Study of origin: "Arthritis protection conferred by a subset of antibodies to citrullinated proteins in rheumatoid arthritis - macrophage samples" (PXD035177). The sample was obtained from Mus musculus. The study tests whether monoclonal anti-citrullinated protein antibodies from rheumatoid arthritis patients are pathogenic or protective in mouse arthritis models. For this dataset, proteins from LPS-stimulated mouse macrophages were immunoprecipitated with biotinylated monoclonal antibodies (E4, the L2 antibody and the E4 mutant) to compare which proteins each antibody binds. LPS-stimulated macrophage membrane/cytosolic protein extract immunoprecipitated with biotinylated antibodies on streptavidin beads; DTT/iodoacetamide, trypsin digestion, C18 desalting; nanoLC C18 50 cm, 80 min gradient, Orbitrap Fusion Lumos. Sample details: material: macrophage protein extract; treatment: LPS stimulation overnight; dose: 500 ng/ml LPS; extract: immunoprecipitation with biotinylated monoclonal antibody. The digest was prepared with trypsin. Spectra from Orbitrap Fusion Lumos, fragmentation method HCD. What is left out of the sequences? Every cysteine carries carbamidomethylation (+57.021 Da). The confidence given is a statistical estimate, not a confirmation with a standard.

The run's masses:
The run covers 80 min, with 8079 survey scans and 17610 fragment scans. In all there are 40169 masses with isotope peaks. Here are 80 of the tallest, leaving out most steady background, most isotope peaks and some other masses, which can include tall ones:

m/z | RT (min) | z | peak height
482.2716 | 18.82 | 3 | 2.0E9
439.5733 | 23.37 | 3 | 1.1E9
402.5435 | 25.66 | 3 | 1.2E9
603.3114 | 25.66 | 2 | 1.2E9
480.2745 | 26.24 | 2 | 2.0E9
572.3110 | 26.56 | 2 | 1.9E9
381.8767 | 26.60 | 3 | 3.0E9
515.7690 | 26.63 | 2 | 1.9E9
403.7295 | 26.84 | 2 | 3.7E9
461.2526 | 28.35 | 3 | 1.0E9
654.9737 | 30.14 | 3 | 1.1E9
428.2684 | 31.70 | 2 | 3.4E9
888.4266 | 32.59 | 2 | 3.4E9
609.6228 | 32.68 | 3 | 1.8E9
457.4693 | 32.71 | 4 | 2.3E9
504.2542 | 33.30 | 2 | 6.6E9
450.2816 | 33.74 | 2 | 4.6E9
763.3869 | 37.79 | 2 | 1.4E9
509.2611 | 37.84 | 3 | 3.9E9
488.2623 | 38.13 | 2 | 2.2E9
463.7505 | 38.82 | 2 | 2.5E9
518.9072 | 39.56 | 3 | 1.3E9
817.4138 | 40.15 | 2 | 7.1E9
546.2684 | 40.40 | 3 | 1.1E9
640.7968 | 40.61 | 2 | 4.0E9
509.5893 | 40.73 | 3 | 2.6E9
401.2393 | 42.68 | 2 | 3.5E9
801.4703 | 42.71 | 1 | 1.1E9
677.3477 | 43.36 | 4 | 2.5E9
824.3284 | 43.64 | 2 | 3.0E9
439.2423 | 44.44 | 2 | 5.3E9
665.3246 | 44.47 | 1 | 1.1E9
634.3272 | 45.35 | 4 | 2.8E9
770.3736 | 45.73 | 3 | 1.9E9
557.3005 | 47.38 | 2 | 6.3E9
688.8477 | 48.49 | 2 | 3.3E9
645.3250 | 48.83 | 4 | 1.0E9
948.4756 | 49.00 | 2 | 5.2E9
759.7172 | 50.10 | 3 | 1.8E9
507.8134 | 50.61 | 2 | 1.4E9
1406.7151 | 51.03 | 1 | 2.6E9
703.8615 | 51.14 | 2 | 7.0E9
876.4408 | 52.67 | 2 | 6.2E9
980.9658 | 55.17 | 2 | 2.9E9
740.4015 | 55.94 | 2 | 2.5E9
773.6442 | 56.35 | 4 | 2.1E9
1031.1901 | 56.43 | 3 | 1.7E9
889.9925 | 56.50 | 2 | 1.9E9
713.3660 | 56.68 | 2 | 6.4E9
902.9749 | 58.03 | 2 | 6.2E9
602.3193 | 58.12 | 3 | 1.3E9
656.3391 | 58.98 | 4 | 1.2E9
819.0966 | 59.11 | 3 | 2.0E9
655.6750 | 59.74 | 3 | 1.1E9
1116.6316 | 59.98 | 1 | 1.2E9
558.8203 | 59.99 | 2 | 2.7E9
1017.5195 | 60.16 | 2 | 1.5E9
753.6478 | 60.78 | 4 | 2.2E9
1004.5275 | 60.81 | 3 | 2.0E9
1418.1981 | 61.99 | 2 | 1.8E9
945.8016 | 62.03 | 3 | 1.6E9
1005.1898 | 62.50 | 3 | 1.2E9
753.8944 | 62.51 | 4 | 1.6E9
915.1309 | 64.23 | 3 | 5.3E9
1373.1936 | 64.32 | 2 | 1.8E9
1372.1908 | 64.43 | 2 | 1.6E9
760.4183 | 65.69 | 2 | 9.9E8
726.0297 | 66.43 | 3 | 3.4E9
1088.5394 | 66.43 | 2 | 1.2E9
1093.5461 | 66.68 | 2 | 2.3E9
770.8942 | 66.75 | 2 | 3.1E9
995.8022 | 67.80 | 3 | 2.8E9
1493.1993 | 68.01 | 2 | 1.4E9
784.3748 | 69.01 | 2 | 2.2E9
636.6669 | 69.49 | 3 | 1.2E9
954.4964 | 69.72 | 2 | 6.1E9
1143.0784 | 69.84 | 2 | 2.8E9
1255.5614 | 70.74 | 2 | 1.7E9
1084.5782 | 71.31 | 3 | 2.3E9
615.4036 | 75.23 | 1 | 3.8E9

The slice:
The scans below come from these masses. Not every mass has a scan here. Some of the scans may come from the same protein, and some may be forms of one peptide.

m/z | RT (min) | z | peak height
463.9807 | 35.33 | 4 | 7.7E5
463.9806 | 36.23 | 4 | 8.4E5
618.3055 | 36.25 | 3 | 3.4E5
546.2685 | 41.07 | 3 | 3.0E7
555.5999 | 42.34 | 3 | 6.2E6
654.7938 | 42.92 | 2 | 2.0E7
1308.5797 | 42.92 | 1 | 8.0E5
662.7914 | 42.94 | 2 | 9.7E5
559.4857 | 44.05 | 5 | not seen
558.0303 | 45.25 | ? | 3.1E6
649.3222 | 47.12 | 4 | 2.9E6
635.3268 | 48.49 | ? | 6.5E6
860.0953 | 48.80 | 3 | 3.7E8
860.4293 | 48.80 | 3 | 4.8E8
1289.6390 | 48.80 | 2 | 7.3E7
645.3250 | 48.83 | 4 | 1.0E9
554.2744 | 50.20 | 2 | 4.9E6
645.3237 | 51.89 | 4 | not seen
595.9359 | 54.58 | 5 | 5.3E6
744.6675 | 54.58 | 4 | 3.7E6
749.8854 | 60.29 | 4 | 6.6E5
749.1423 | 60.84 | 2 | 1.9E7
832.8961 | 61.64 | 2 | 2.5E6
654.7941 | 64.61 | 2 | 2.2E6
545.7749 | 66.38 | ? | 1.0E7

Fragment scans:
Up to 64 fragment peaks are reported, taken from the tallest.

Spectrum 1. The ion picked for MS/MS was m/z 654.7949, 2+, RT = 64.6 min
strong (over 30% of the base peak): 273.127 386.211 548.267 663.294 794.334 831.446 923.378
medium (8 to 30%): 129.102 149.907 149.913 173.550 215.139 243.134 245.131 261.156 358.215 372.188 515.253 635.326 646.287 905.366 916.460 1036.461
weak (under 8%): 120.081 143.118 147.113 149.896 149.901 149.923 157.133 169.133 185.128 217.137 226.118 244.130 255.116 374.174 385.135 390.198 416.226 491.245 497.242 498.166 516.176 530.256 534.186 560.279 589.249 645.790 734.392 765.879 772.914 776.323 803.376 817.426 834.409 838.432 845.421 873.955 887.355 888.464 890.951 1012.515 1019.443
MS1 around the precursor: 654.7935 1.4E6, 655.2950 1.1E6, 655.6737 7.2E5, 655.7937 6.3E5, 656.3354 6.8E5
Explained peaks: y1 (147.113), y2 (261.156), y3 (390.198), y4 (491.245), y5 (548.267), y6 (663.294), y7 (794.334), y8 (923.378), y9 (1036.461), b2 (273.127), b3 (386.211), b4 (515.253), y1-H2O (129.102), y2-NH3 (244.130), y3-H2O (372.188), y5-H2O (530.256), y7-H2O (776.323), y8-H2O (905.366), y9-NH3 (1019.443), b2-H2O (255.116), b4-H2O (497.242), a2 (245.131), a3 (358.215), prec-H2O²⁺ (645.790), internal IE-CO (215.139), internal IE (243.134), internal MIE (374.174), prec-H2O²⁺ iso1 (646.287)
Suggested sequence: (fo)-LMIEMDGTENK
Certainty: highly likely, 90%
Protein: Alpha-enolase (Eno1, P17182)

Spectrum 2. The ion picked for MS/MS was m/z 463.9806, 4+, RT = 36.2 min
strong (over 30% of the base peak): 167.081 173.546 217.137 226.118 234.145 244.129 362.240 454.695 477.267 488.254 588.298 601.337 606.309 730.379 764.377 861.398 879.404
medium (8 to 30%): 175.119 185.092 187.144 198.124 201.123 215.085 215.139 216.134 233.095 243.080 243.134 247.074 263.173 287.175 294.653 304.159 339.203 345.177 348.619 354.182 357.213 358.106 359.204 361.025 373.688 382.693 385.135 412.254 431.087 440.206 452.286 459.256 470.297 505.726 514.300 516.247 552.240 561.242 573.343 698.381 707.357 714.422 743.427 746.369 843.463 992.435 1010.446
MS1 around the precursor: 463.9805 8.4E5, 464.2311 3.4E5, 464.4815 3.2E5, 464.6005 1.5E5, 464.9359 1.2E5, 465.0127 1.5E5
Explained peaks: y2 (234.145), y3 (362.240), y4 (477.267), y5 (606.309), y6 (707.357), y6²⁺ (354.182), y7 (764.377), y7²⁺ (382.693), y8 (879.404), y8²⁺ (440.206), y9 (1010.446), y9²⁺ (505.726), b3 (357.213), b4 (470.297), b5 (601.337), b6 (714.422), b7 (843.463), y2-H2O (216.134), y4-H2O (459.256), y5-H2O (588.298), y5-H2O²⁺ (294.653), y6-H2O²⁺ (345.177), y7-H2O (746.369), y7-H2O²⁺ (373.688), y8-H2O (861.398), y9-H2O (992.435), y10-H2O²⁺ (561.242), b3-H2O (339.203), b4-H2O (452.286), a2 (201.123), a5 (573.343), internal IE-CO (215.139), internal IE (243.134), internal DK (244.129), internal MD (247.074), internal DKLM (488.254)
Suggested sequence: IDKLMIEMDGTEN(deam)KSK
Certainty: almost certain, 99%
Protein: Alpha-enolase (Eno1, P17182)

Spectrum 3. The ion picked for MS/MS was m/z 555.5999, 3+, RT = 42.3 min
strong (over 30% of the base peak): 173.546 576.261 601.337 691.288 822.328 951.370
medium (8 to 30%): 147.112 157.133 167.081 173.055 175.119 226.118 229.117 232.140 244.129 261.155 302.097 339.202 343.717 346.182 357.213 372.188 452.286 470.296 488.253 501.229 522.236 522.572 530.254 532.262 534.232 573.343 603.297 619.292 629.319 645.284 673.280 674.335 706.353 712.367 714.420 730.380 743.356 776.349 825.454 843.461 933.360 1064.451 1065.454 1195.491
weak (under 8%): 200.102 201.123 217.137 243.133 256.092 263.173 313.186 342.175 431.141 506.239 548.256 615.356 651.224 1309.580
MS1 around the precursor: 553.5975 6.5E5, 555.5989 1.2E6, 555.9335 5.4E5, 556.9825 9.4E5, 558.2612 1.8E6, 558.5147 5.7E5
Relative to scan 2, the neutral mass is about 188.12 Da lighter. Recurring here: that scan's b3, b4, b5, b6 and b7. Moved by the same mass: scan 2's y7 to 576.261 (y5 here), y8 to 691.288 (y6 here), y9 to 822.328 (y7 here).
Explained peaks: y1 (147.112), y2 (261.155), y5 (576.261), y6 (691.288), y7 (822.328), y8 (951.370), y9 (1064.451), y10 (1195.491), y13²⁺ (776.349), b2 (229.117), b3 (357.213), b4 (470.296), b5 (601.337), b6 (714.420), b7 (843.461), y2-NH3 (244.129), y3-H2O (372.188), y4-H2O (501.229), y6-H2O (673.280), y8-H2O (933.360), b3-H2O (339.202), b4-H2O (452.286), b7-H2O (825.454), a2 (201.123), a5 (573.343), internal DG (173.055), internal IE (243.133), internal DGT(fo) (302.097), internal DGT(fo)E (431.141), internal DKLM (488.253), y9 iso1 (1065.454)
Suggested sequence: IDKLMIEMDGT(fo)ENK
Certainty: highly likely, 90%
Protein: Alpha-enolase (Eno1, P17182)

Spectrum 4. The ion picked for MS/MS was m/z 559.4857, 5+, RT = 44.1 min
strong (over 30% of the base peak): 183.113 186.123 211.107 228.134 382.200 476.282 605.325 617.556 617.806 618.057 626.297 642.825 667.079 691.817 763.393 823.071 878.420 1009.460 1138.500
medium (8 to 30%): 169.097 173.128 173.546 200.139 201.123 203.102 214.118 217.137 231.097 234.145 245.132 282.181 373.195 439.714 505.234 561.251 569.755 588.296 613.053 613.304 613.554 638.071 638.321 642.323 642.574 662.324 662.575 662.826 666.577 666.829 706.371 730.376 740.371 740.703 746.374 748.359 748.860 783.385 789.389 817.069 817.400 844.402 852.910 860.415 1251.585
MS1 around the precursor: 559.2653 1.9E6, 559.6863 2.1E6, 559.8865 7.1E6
Explained peaks: y2 (234.145), y4 (476.282), y5 (605.325), y6 (706.371), y7 (763.393), y7²⁺ (382.200), y8 (878.420), y8²⁺ (439.714), y9 (1009.460), y9²⁺ (505.234), y10 (1138.500), y10²⁺ (569.755), y11 (1251.585), y11²⁺ (626.297), b2 (214.118), y5-NH3 (588.296), y7-NH3 (746.374), y7-H2O²⁺ (373.195), y8-H2O (860.415), a2 (186.123)
Suggested sequence: VNVVEQEKIDKLM(ox)IEMDGTENKSK
Certainty: highly likely, 90%
Protein: Alpha-enolase (Eno1, P17182)

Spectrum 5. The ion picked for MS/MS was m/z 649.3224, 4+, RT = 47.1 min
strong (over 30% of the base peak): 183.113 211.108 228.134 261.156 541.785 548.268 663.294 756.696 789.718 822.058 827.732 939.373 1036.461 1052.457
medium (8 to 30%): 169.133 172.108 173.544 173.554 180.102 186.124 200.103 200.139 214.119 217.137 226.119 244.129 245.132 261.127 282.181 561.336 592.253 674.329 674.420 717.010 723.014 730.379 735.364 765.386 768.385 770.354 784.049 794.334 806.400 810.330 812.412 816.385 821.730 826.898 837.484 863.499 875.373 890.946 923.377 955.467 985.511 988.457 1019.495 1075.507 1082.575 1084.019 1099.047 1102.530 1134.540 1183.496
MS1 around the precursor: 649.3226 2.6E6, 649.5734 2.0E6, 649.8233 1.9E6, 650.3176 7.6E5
Compared with scan 4, this peptide measures about 199.13 Da lighter. Recurring here: scan 4's b2. Moved by the same mass: that scan's y9 to 810.330 (y7 here), y10 to 939.373 (y8 here), y11 to 1052.457 (y9 here).
Explained peaks: y2 (261.156), y5 (548.268), y6 (663.294), y7 (810.330), y8 (939.373), y9 (1052.457), b2 (214.119), y2-NH3 (244.129), y8-CH4SO (875.373), y9-CH4SO (988.457), a2 (186.124)
Suggested sequence: VNVVEQEKIDKLM(ox)IEM(ox)DGTENK
Certainty: highly likely, 90%
Protein: Alpha-enolase (Eno1, P17182)

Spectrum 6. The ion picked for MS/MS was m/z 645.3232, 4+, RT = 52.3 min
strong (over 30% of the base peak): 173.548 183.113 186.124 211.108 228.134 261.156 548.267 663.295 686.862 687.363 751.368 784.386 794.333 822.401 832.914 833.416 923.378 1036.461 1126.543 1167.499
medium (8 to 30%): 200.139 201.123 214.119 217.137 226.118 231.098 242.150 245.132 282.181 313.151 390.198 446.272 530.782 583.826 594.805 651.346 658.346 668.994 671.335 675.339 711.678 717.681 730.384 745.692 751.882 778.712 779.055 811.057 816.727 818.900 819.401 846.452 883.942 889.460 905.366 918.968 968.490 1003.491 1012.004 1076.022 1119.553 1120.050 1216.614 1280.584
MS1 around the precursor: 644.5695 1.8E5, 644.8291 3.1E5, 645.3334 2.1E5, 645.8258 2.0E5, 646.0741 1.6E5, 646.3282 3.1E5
Compared with scan 5, the neutral mass is about 16.00 Da lighter. Shared peaks include that scan's b2, y2, y5 and y6. Moved by the same mass: scan 5's y7 to 794.333, y8 to 923.378, y9 to 1036.461.
Explained peaks: y2 (261.156), y3 (390.198), y5 (548.267), y6 (663.295), y7 (794.333), y8 (923.378), y9 (1036.461), b2 (214.119), y8-H2O (905.366), b6-H2O (651.346), a2 (186.124)
Suggested sequence: VNVVEQEKIDKLM(ox)IEMDGTENK
Certainty: highly likely, 90%
Protein: Alpha-enolase (Eno1, P17182)

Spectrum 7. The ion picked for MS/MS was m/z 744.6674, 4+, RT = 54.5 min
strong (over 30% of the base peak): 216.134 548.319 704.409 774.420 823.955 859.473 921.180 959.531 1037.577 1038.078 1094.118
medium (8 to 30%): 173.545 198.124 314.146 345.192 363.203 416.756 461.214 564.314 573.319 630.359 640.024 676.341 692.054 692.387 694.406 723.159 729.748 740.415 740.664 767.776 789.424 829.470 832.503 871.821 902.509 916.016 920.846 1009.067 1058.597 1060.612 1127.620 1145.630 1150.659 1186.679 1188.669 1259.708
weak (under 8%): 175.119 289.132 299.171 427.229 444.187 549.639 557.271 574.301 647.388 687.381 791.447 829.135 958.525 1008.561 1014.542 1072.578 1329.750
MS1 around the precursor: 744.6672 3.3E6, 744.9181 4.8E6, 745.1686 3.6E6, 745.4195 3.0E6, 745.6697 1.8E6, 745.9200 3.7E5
Explained peaks: y1 (175.119), y4 (548.319), y5 (647.388), y6 (704.409), y7 (832.503), y7²⁺ (416.756), y9 (1060.612), y11 (1188.669), y12 (1259.708), y12²⁺ (630.359), y13²⁺ (694.406), y14²⁺ (774.420), y15²⁺ (823.955), y15³⁺ (549.639), y16²⁺ (859.473), y17²⁺ (916.016), y18³⁺ (640.024), y19²⁺ (1009.067), y20²⁺ (1037.577), y20³⁺ (692.054), y21²⁺ (1094.118), y21³⁺ (729.748), y22²⁺ (1150.659), y24³⁺ (829.135), y26³⁺ (871.821), y27³⁺ (920.846), b2 (216.134), b3 (363.203), b7 (676.341), b8 (789.424), b9 (902.509), b10 (959.531), b11 (1058.597), b12 (1145.630), b12²⁺ (573.319), b14 (1329.750), b20²⁺ (958.525), b22²⁺ (1072.578), y6-NH3 (687.381), b2-H2O (198.124), b3-H2O (345.192), b12-H2O (1127.620), b12-H2O²⁺ (564.314), prec-NH3⁴⁺ (740.415), internal CK (289.132), internal NAI (299.171), internal GANA (314.146), y20³⁺ iso1 (692.387), prec-NH3⁴⁺ iso1 (740.664), y24³⁺ iso1 (829.470), y27³⁺ iso1 (921.180), y20²⁺ iso1 (1038.078)
Suggested sequence: SKFGANAILGVSLAVCKAGAVEKGVPLYR
Certainty: almost certain, 99%
Protein: Alpha-enolase (Eno1, P17182)

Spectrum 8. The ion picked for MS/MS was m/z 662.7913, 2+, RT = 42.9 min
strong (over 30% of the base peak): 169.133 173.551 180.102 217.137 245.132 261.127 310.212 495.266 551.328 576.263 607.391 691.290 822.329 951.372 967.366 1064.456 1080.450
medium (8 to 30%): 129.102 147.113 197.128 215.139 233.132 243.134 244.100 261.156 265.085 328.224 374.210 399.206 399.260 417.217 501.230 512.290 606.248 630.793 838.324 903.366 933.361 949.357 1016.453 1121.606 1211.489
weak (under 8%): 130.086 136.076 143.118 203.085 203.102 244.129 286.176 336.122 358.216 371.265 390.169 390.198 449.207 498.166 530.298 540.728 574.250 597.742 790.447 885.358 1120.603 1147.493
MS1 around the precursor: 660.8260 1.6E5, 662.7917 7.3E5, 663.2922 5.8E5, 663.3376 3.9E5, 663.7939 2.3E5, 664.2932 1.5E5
Against scan 1, this peptide measures about 15.99 Da heavier. Shared peaks include scan 1's y1, y2 and y3.
Explained peaks: y1 (147.113), y2 (261.156), y3 (390.198), y5 (576.263), y6 (691.290), y7 (822.329), y8 (951.372), y9 (1064.456), y10 (1211.489), y10²⁺ (606.248), b2 (261.127), b3 (374.210), y1-H2O (129.102), y1-NH3 (130.086), y2-NH3 (244.129), y4-H2O (501.230), y8-H2O (933.361), y10-CH4SO (1147.493), y10-CH4SO²⁺ (574.250), y10-NH3²⁺ (597.742), b2-CH4SO (197.128), b3-CH4SO (310.212), a2 (233.132), prec-CH4SO²⁺ (630.793), internal M(ox)IE (390.169)
Suggested sequence: LM(ox)IEMDGT(fo)ENK
Certainty: highly likely, 85%
Protein: Alpha-enolase (Eno1, P17182)

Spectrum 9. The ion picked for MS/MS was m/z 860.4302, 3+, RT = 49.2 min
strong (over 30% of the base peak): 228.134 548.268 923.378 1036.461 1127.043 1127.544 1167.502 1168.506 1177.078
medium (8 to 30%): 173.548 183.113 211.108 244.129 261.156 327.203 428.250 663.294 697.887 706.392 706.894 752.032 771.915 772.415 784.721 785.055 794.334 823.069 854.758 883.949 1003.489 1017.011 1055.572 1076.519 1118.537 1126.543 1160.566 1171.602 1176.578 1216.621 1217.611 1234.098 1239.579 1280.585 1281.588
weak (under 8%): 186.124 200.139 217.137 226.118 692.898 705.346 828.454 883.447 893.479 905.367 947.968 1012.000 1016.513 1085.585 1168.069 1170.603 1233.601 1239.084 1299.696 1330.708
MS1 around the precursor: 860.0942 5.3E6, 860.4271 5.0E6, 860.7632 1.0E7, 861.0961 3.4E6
Explained peaks: y2 (261.156), y5 (548.268), y6 (663.294), y7 (794.334), y8 (923.378), y9 (1036.461), b13²⁺ (771.915), b14²⁺ (828.454), y2-NH3 (244.129), y8-H2O (905.367), a2 (186.124), b13²⁺ iso1 (772.415)
Suggested sequence: VNVVEQEKIDKLM(ox)IEMDGTENK at M+1
Certainty: highly likely, 90%
Protein: Alpha-enolase (Eno1, P17182)

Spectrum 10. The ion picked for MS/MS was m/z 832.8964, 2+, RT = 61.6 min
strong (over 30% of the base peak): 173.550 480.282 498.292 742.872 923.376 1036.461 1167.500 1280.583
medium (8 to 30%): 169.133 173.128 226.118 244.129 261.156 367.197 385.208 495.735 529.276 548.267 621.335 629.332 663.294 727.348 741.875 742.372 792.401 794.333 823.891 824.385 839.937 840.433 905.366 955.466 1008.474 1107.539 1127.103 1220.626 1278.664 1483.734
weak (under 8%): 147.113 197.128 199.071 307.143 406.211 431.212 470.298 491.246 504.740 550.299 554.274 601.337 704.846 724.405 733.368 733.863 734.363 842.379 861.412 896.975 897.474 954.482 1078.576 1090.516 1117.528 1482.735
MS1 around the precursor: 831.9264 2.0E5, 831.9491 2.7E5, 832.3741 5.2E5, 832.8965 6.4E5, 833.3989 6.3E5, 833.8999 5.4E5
Compared with scan 1, this peptide measures about 356.20 Da heavier. The peaks in common include scan 1's y1, y2, y4, y5, y6, y7, y8 and y9. Shifted by that mass: scan 1's b2 to 629.332 (b5 here).
Explained peaks: y1 (147.113), y2 (261.156), y4 (491.246), y5 (548.267), y6 (663.294), y7 (794.333), y8 (923.376), y9 (1036.461), y10 (1167.500), y11 (1280.583), y12²⁺ (704.846), b3 (385.208), b4 (498.292), b5 (629.332), b9 (1117.528), y2-NH3 (244.129), y8-H2O (905.366), b3-H2O (367.197), b4-H2O (480.282), b6-H2O (724.405), a4 (470.298), a5 (601.337), prec-H2O²⁺ (823.891), prec-NH3²⁺ (824.385)
Suggested sequence: (fo)-IDKLMIEMDGTENK
Certainty: highly likely, 85%
Protein: Alpha-enolase (Eno1, P17182)

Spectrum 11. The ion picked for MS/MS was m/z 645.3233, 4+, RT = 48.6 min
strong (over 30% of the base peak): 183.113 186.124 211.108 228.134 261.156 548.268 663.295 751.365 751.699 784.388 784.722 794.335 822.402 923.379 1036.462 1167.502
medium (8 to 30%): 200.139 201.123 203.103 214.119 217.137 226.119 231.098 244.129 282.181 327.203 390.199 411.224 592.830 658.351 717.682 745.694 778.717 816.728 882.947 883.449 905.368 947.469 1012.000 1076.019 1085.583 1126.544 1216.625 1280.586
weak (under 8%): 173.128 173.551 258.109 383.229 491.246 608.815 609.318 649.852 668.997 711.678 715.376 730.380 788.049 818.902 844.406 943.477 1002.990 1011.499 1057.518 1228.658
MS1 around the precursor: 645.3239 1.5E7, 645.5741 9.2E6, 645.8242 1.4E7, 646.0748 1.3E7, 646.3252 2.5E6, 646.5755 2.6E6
The same precursor as scan 6, but 4 min earlier. The peaks in common include that scan's b2, y2, y3, y5, y6, y7, y8 and y9.
Explained peaks: y2 (261.156), y3 (390.199), y4 (491.246), y5 (548.268), y6 (663.295), y7 (794.335), y8 (923.379), y9 (1036.462), b2 (214.119), y2-NH3 (244.129), y8-H2O (905.368), a2 (186.124)
Suggested sequence: VNVVEQEKIDKLM(ox)IEMDGTENK
Certainty: highly likely, 90%
Protein: Alpha-enolase (Eno1, P17182)

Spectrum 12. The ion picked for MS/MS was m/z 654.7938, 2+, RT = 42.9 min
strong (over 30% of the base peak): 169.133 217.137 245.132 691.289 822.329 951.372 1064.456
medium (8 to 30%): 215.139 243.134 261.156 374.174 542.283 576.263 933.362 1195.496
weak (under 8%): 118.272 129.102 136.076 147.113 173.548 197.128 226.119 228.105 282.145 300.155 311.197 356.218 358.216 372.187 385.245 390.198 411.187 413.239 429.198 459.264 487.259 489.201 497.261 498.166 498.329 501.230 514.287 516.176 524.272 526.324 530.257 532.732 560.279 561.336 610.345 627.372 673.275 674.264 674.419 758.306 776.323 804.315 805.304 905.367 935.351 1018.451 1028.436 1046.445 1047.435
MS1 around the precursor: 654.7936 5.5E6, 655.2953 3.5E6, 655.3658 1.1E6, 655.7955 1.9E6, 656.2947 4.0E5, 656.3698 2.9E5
The same precursor as scan 1, but 22 min earlier. A modification may sit on another residue here, which would move the fragments between the two sites. Shared peaks include that scan's y1, y2 and y3.
Explained peaks: y1 (147.113), y2 (261.156), y3 (390.198), y5 (576.263), y6 (691.289), y7 (822.329), y8 (951.372), y9 (1064.456), y9²⁺ (532.732), y10 (1195.496), b2 (245.132), b3 (358.216), b4 (487.259), y1-H2O (129.102), y3-H2O (372.187), y4-H2O (501.230), y6-H2O (673.275), y6-NH3 (674.264), y7-H2O (804.315), y7-NH3 (805.304), y8-H2O (933.362), y9-H2O (1046.445), y9-NH3 (1047.435), a2 (217.137), a4 (459.264), internal IE-CO (215.139), internal IE (243.134), internal MIE (374.174), internal IEMD (489.201)
Suggested sequence: LMIEMDGT(fo)ENK
Certainty: highly likely, 90%
Protein: Alpha-enolase (Eno1, P17182)

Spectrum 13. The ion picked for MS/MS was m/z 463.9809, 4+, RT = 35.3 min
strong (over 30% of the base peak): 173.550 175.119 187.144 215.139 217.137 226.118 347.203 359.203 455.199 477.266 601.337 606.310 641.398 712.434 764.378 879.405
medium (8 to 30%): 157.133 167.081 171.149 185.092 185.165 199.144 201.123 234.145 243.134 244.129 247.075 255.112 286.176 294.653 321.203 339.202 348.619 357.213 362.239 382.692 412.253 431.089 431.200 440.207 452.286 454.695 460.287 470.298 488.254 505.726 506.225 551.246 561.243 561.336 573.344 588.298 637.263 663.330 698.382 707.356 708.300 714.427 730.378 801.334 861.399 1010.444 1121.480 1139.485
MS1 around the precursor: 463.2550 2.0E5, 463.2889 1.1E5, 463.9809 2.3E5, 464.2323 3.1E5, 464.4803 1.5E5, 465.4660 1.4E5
Same precursor as scan 2. Shared peaks include that scan's y5, y6, y7, y7²⁺, y8, y8²⁺, y9 and y9²⁺.
Explained peaks: y2 (234.145), y3 (362.239), y4 (477.266), y5 (606.310), y6 (707.356), y7 (764.378), y7²⁺ (382.692), y8 (879.405), y8²⁺ (440.207), y9 (1010.444), y9²⁺ (505.726), y10 (1139.485), b3 (357.213), b4 (470.298), b5 (601.337), b6 (714.427), y5-H2O (588.298), y5-H2O²⁺ (294.653), y8-H2O (861.399), y8-H2O²⁺ (431.200), y10-H2O (1121.480), y10-H2O²⁺ (561.243), b3-H2O (339.202), b4-H2O (452.286), a2 (201.123), a5 (573.344), internal DKLM (488.254)
Suggested sequence: IDKLMIEMDGTEN(deam)KSK
Certainty: almost certain, 99%
Protein: Alpha-enolase (Eno1, P17182)

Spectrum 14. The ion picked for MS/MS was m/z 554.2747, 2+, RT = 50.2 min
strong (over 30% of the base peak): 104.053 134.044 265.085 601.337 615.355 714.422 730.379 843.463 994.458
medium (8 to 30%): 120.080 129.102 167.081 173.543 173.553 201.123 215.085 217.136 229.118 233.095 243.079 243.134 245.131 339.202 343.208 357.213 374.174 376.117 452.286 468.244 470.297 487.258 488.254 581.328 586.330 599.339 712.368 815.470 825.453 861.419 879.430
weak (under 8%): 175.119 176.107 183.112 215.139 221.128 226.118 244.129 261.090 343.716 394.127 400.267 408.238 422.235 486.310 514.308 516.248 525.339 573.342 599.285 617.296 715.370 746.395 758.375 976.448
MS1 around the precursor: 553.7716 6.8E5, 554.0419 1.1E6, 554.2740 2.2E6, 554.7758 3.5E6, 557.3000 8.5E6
Compared with scan 3, the neutral mass is about 557.24 Da lighter. Recurring here: that scan's b2, b3, b4, b5, b6 and b7. Moved by the same mass: that scan's y6 to 134.044 (y1 here), y7 to 265.085 (y2 here), y8 to 394.127 (y3 here).
Explained peaks: y1 (134.044), y2 (265.085), y3 (394.127), y7 (879.430), y8 (994.458), b2 (229.118), b3 (357.213), b4 (470.297), b5 (601.337), b6 (714.422), b7 (843.463), b7²⁺ (422.235), y3-H2O (376.117), y7-H2O (861.419), y8-H2O (976.448), b3-H2O (339.202), b4-H2O (452.286), b7-H2O (825.453), a2 (201.123), a5 (573.342), a7 (815.470), internal IE-CO (215.139), internal LM-CO (217.136), internal EM-CO (233.095), internal EM-H2O (243.079), internal IE (243.134), internal DK (244.129), internal LM (245.131), internal EM (261.090), internal MIE (374.174), internal KLMI (486.310), internal LMIE (487.258), internal DKLM (488.254), M immonium (104.053)
Suggested sequence: IDKLMIEMD
Certainty: almost certain, 99%
Protein: Alpha-enolase (Eno1, P17182)

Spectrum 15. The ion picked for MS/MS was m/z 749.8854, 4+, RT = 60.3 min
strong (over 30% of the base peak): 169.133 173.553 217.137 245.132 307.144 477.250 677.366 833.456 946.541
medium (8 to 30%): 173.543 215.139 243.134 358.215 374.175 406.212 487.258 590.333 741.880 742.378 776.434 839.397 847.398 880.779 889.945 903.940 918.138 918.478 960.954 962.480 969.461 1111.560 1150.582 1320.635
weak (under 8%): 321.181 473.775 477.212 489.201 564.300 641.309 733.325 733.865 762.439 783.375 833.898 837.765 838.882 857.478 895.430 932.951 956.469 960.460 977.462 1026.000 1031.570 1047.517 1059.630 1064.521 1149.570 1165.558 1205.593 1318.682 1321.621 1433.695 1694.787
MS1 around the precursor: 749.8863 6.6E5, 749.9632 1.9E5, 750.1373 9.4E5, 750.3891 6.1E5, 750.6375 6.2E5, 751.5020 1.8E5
Against scan 12, this peptide measures about 1687.94 Da heavier. Shared peaks include scan 12's b2, b3 and b4.
Explained peaks: y2 (307.144), y3 (406.212), y4 (477.250), y5 (590.333), y6 (677.366), y7 (776.434), y8 (833.456), y9 (946.541), y9²⁺ (473.775), y10 (1059.630), y26³⁺ (918.138), b2 (245.132), b3 (358.215), b4 (487.258), b6 (733.325), b18²⁺ (969.461), b19²⁺ (1026.000), b18-H2O²⁺ (960.460), b18-NH3²⁺ (960.954), a2 (217.137), internal IE-CO (215.139), internal IE (243.134), internal MIE (374.175), internal IEMD (489.201), y26³⁺ iso1 (918.478)
Suggested sequence: LMIEMDGTENKSKFGANAILGVSLAVCK
Certainty: highly likely, 90%
Protein: Alpha-enolase (Eno1, P17182)

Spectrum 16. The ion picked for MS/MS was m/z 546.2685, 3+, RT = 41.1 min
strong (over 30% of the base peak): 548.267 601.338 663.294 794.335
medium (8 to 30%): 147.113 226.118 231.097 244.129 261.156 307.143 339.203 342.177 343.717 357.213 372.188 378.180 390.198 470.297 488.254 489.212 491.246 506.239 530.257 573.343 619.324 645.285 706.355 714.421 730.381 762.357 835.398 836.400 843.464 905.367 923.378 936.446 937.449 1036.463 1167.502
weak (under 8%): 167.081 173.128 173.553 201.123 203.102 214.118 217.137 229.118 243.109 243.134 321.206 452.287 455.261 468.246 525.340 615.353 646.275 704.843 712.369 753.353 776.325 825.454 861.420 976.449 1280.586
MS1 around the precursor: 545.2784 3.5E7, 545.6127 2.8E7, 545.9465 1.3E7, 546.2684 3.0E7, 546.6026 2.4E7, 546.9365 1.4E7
Compared with scan 3, this peptide measures about 27.99 Da lighter. Recurring here: scan 3's b2, b3, b4, b5, b6, b7, y1 and y2. Shifted by that mass: that scan's y5 to 548.267, y6 to 663.294, y7 to 794.335, y8 to 923.378, y9 to 1036.463.
Explained peaks: y1 (147.113), y2 (261.156), y3 (390.198), y4 (491.246), y5 (548.267), y6 (663.294), y7 (794.335), y8 (923.378), y9 (1036.463), y10 (1167.502), y11 (1280.586), y12²⁺ (704.843), y13²⁺ (762.357), b2 (229.118), b3 (357.213), b4 (470.297), b5 (601.338), b6 (714.421), b7 (843.464), y2-NH3 (244.129), y3-H2O (372.188), y5-H2O (530.257), y6-H2O (645.285), y7-H2O (776.325), y8-H2O (905.367), y13-H2O²⁺ (753.353), b3-H2O (339.203), b4-H2O (452.287), b7-H2O (825.454), a2 (201.123), a5 (573.343), internal TE-CO (203.102), internal TE (231.097), internal IE (243.134), internal DKLM (488.254)
Suggested sequence: IDKLMIEMDGTENK
Certainty: almost certain, 99%
Protein: Alpha-enolase (Eno1, P17182)

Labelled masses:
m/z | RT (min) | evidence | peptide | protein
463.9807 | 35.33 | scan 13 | IDKLMIEMDGTEN(deam)KSK | Eno1
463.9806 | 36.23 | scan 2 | IDKLMIEMDGTEN(deam)KSK | Eno1
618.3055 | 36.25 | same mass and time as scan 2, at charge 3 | IDKLMIEMDGTEN(deam)KSK | Eno1
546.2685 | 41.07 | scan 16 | IDKLMIEMDGTENK | Eno1
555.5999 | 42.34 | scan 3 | IDKLMIEMDGT(fo)ENK | Eno1
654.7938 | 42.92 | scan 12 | LMIEMDGT(fo)ENK | Eno1
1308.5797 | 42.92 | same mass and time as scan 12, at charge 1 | LMIEMDGT(fo)ENK | Eno1
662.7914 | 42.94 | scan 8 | LM(ox)IEMDGT(fo)ENK | Eno1
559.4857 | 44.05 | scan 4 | VNVVEQEKIDKLM(ox)IEMDGTENKSK | Eno1
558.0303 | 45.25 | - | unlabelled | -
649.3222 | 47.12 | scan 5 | VNVVEQEKIDKLM(ox)IEM(ox)DGTENK | Eno1
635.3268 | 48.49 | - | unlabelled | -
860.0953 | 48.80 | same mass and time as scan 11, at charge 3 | VNVVEQEKIDKLM(ox)IEMDGTENK | Eno1
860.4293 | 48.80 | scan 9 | VNVVEQEKIDKLM(ox)IEMDGTENK at M+1 | Eno1
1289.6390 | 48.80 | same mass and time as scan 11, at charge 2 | VNVVEQEKIDKLM(ox)IEMDGTENK | Eno1
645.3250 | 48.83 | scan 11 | VNVVEQEKIDKLM(ox)IEMDGTENK | Eno1
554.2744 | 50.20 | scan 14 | IDKLMIEMD | Eno1
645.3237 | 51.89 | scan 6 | VNVVEQEKIDKLM(ox)IEMDGTENK | Eno1
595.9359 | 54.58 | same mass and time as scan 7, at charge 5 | SKFGANAILGVSLAVCKAGAVEKGVPLYR | Eno1
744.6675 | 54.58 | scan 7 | SKFGANAILGVSLAVCKAGAVEKGVPLYR | Eno1
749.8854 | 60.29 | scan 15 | LMIEMDGTENKSKFGANAILGVSLAVCK | Eno1
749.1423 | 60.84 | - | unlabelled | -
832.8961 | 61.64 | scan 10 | (fo)-IDKLMIEMDGTENK | Eno1
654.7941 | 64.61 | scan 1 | (fo)-LMIEMDGTENK | Eno1
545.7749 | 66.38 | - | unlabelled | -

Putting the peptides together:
- Scans 1, 2, 3, 4, 5, 6, 7, 8, 9, 10, 11, 12, 13, 14, 15 and 16: 8 peptides of Alpha-enolase (Eno1, P17182). These scans cover residues 82-132 of its 434 residues.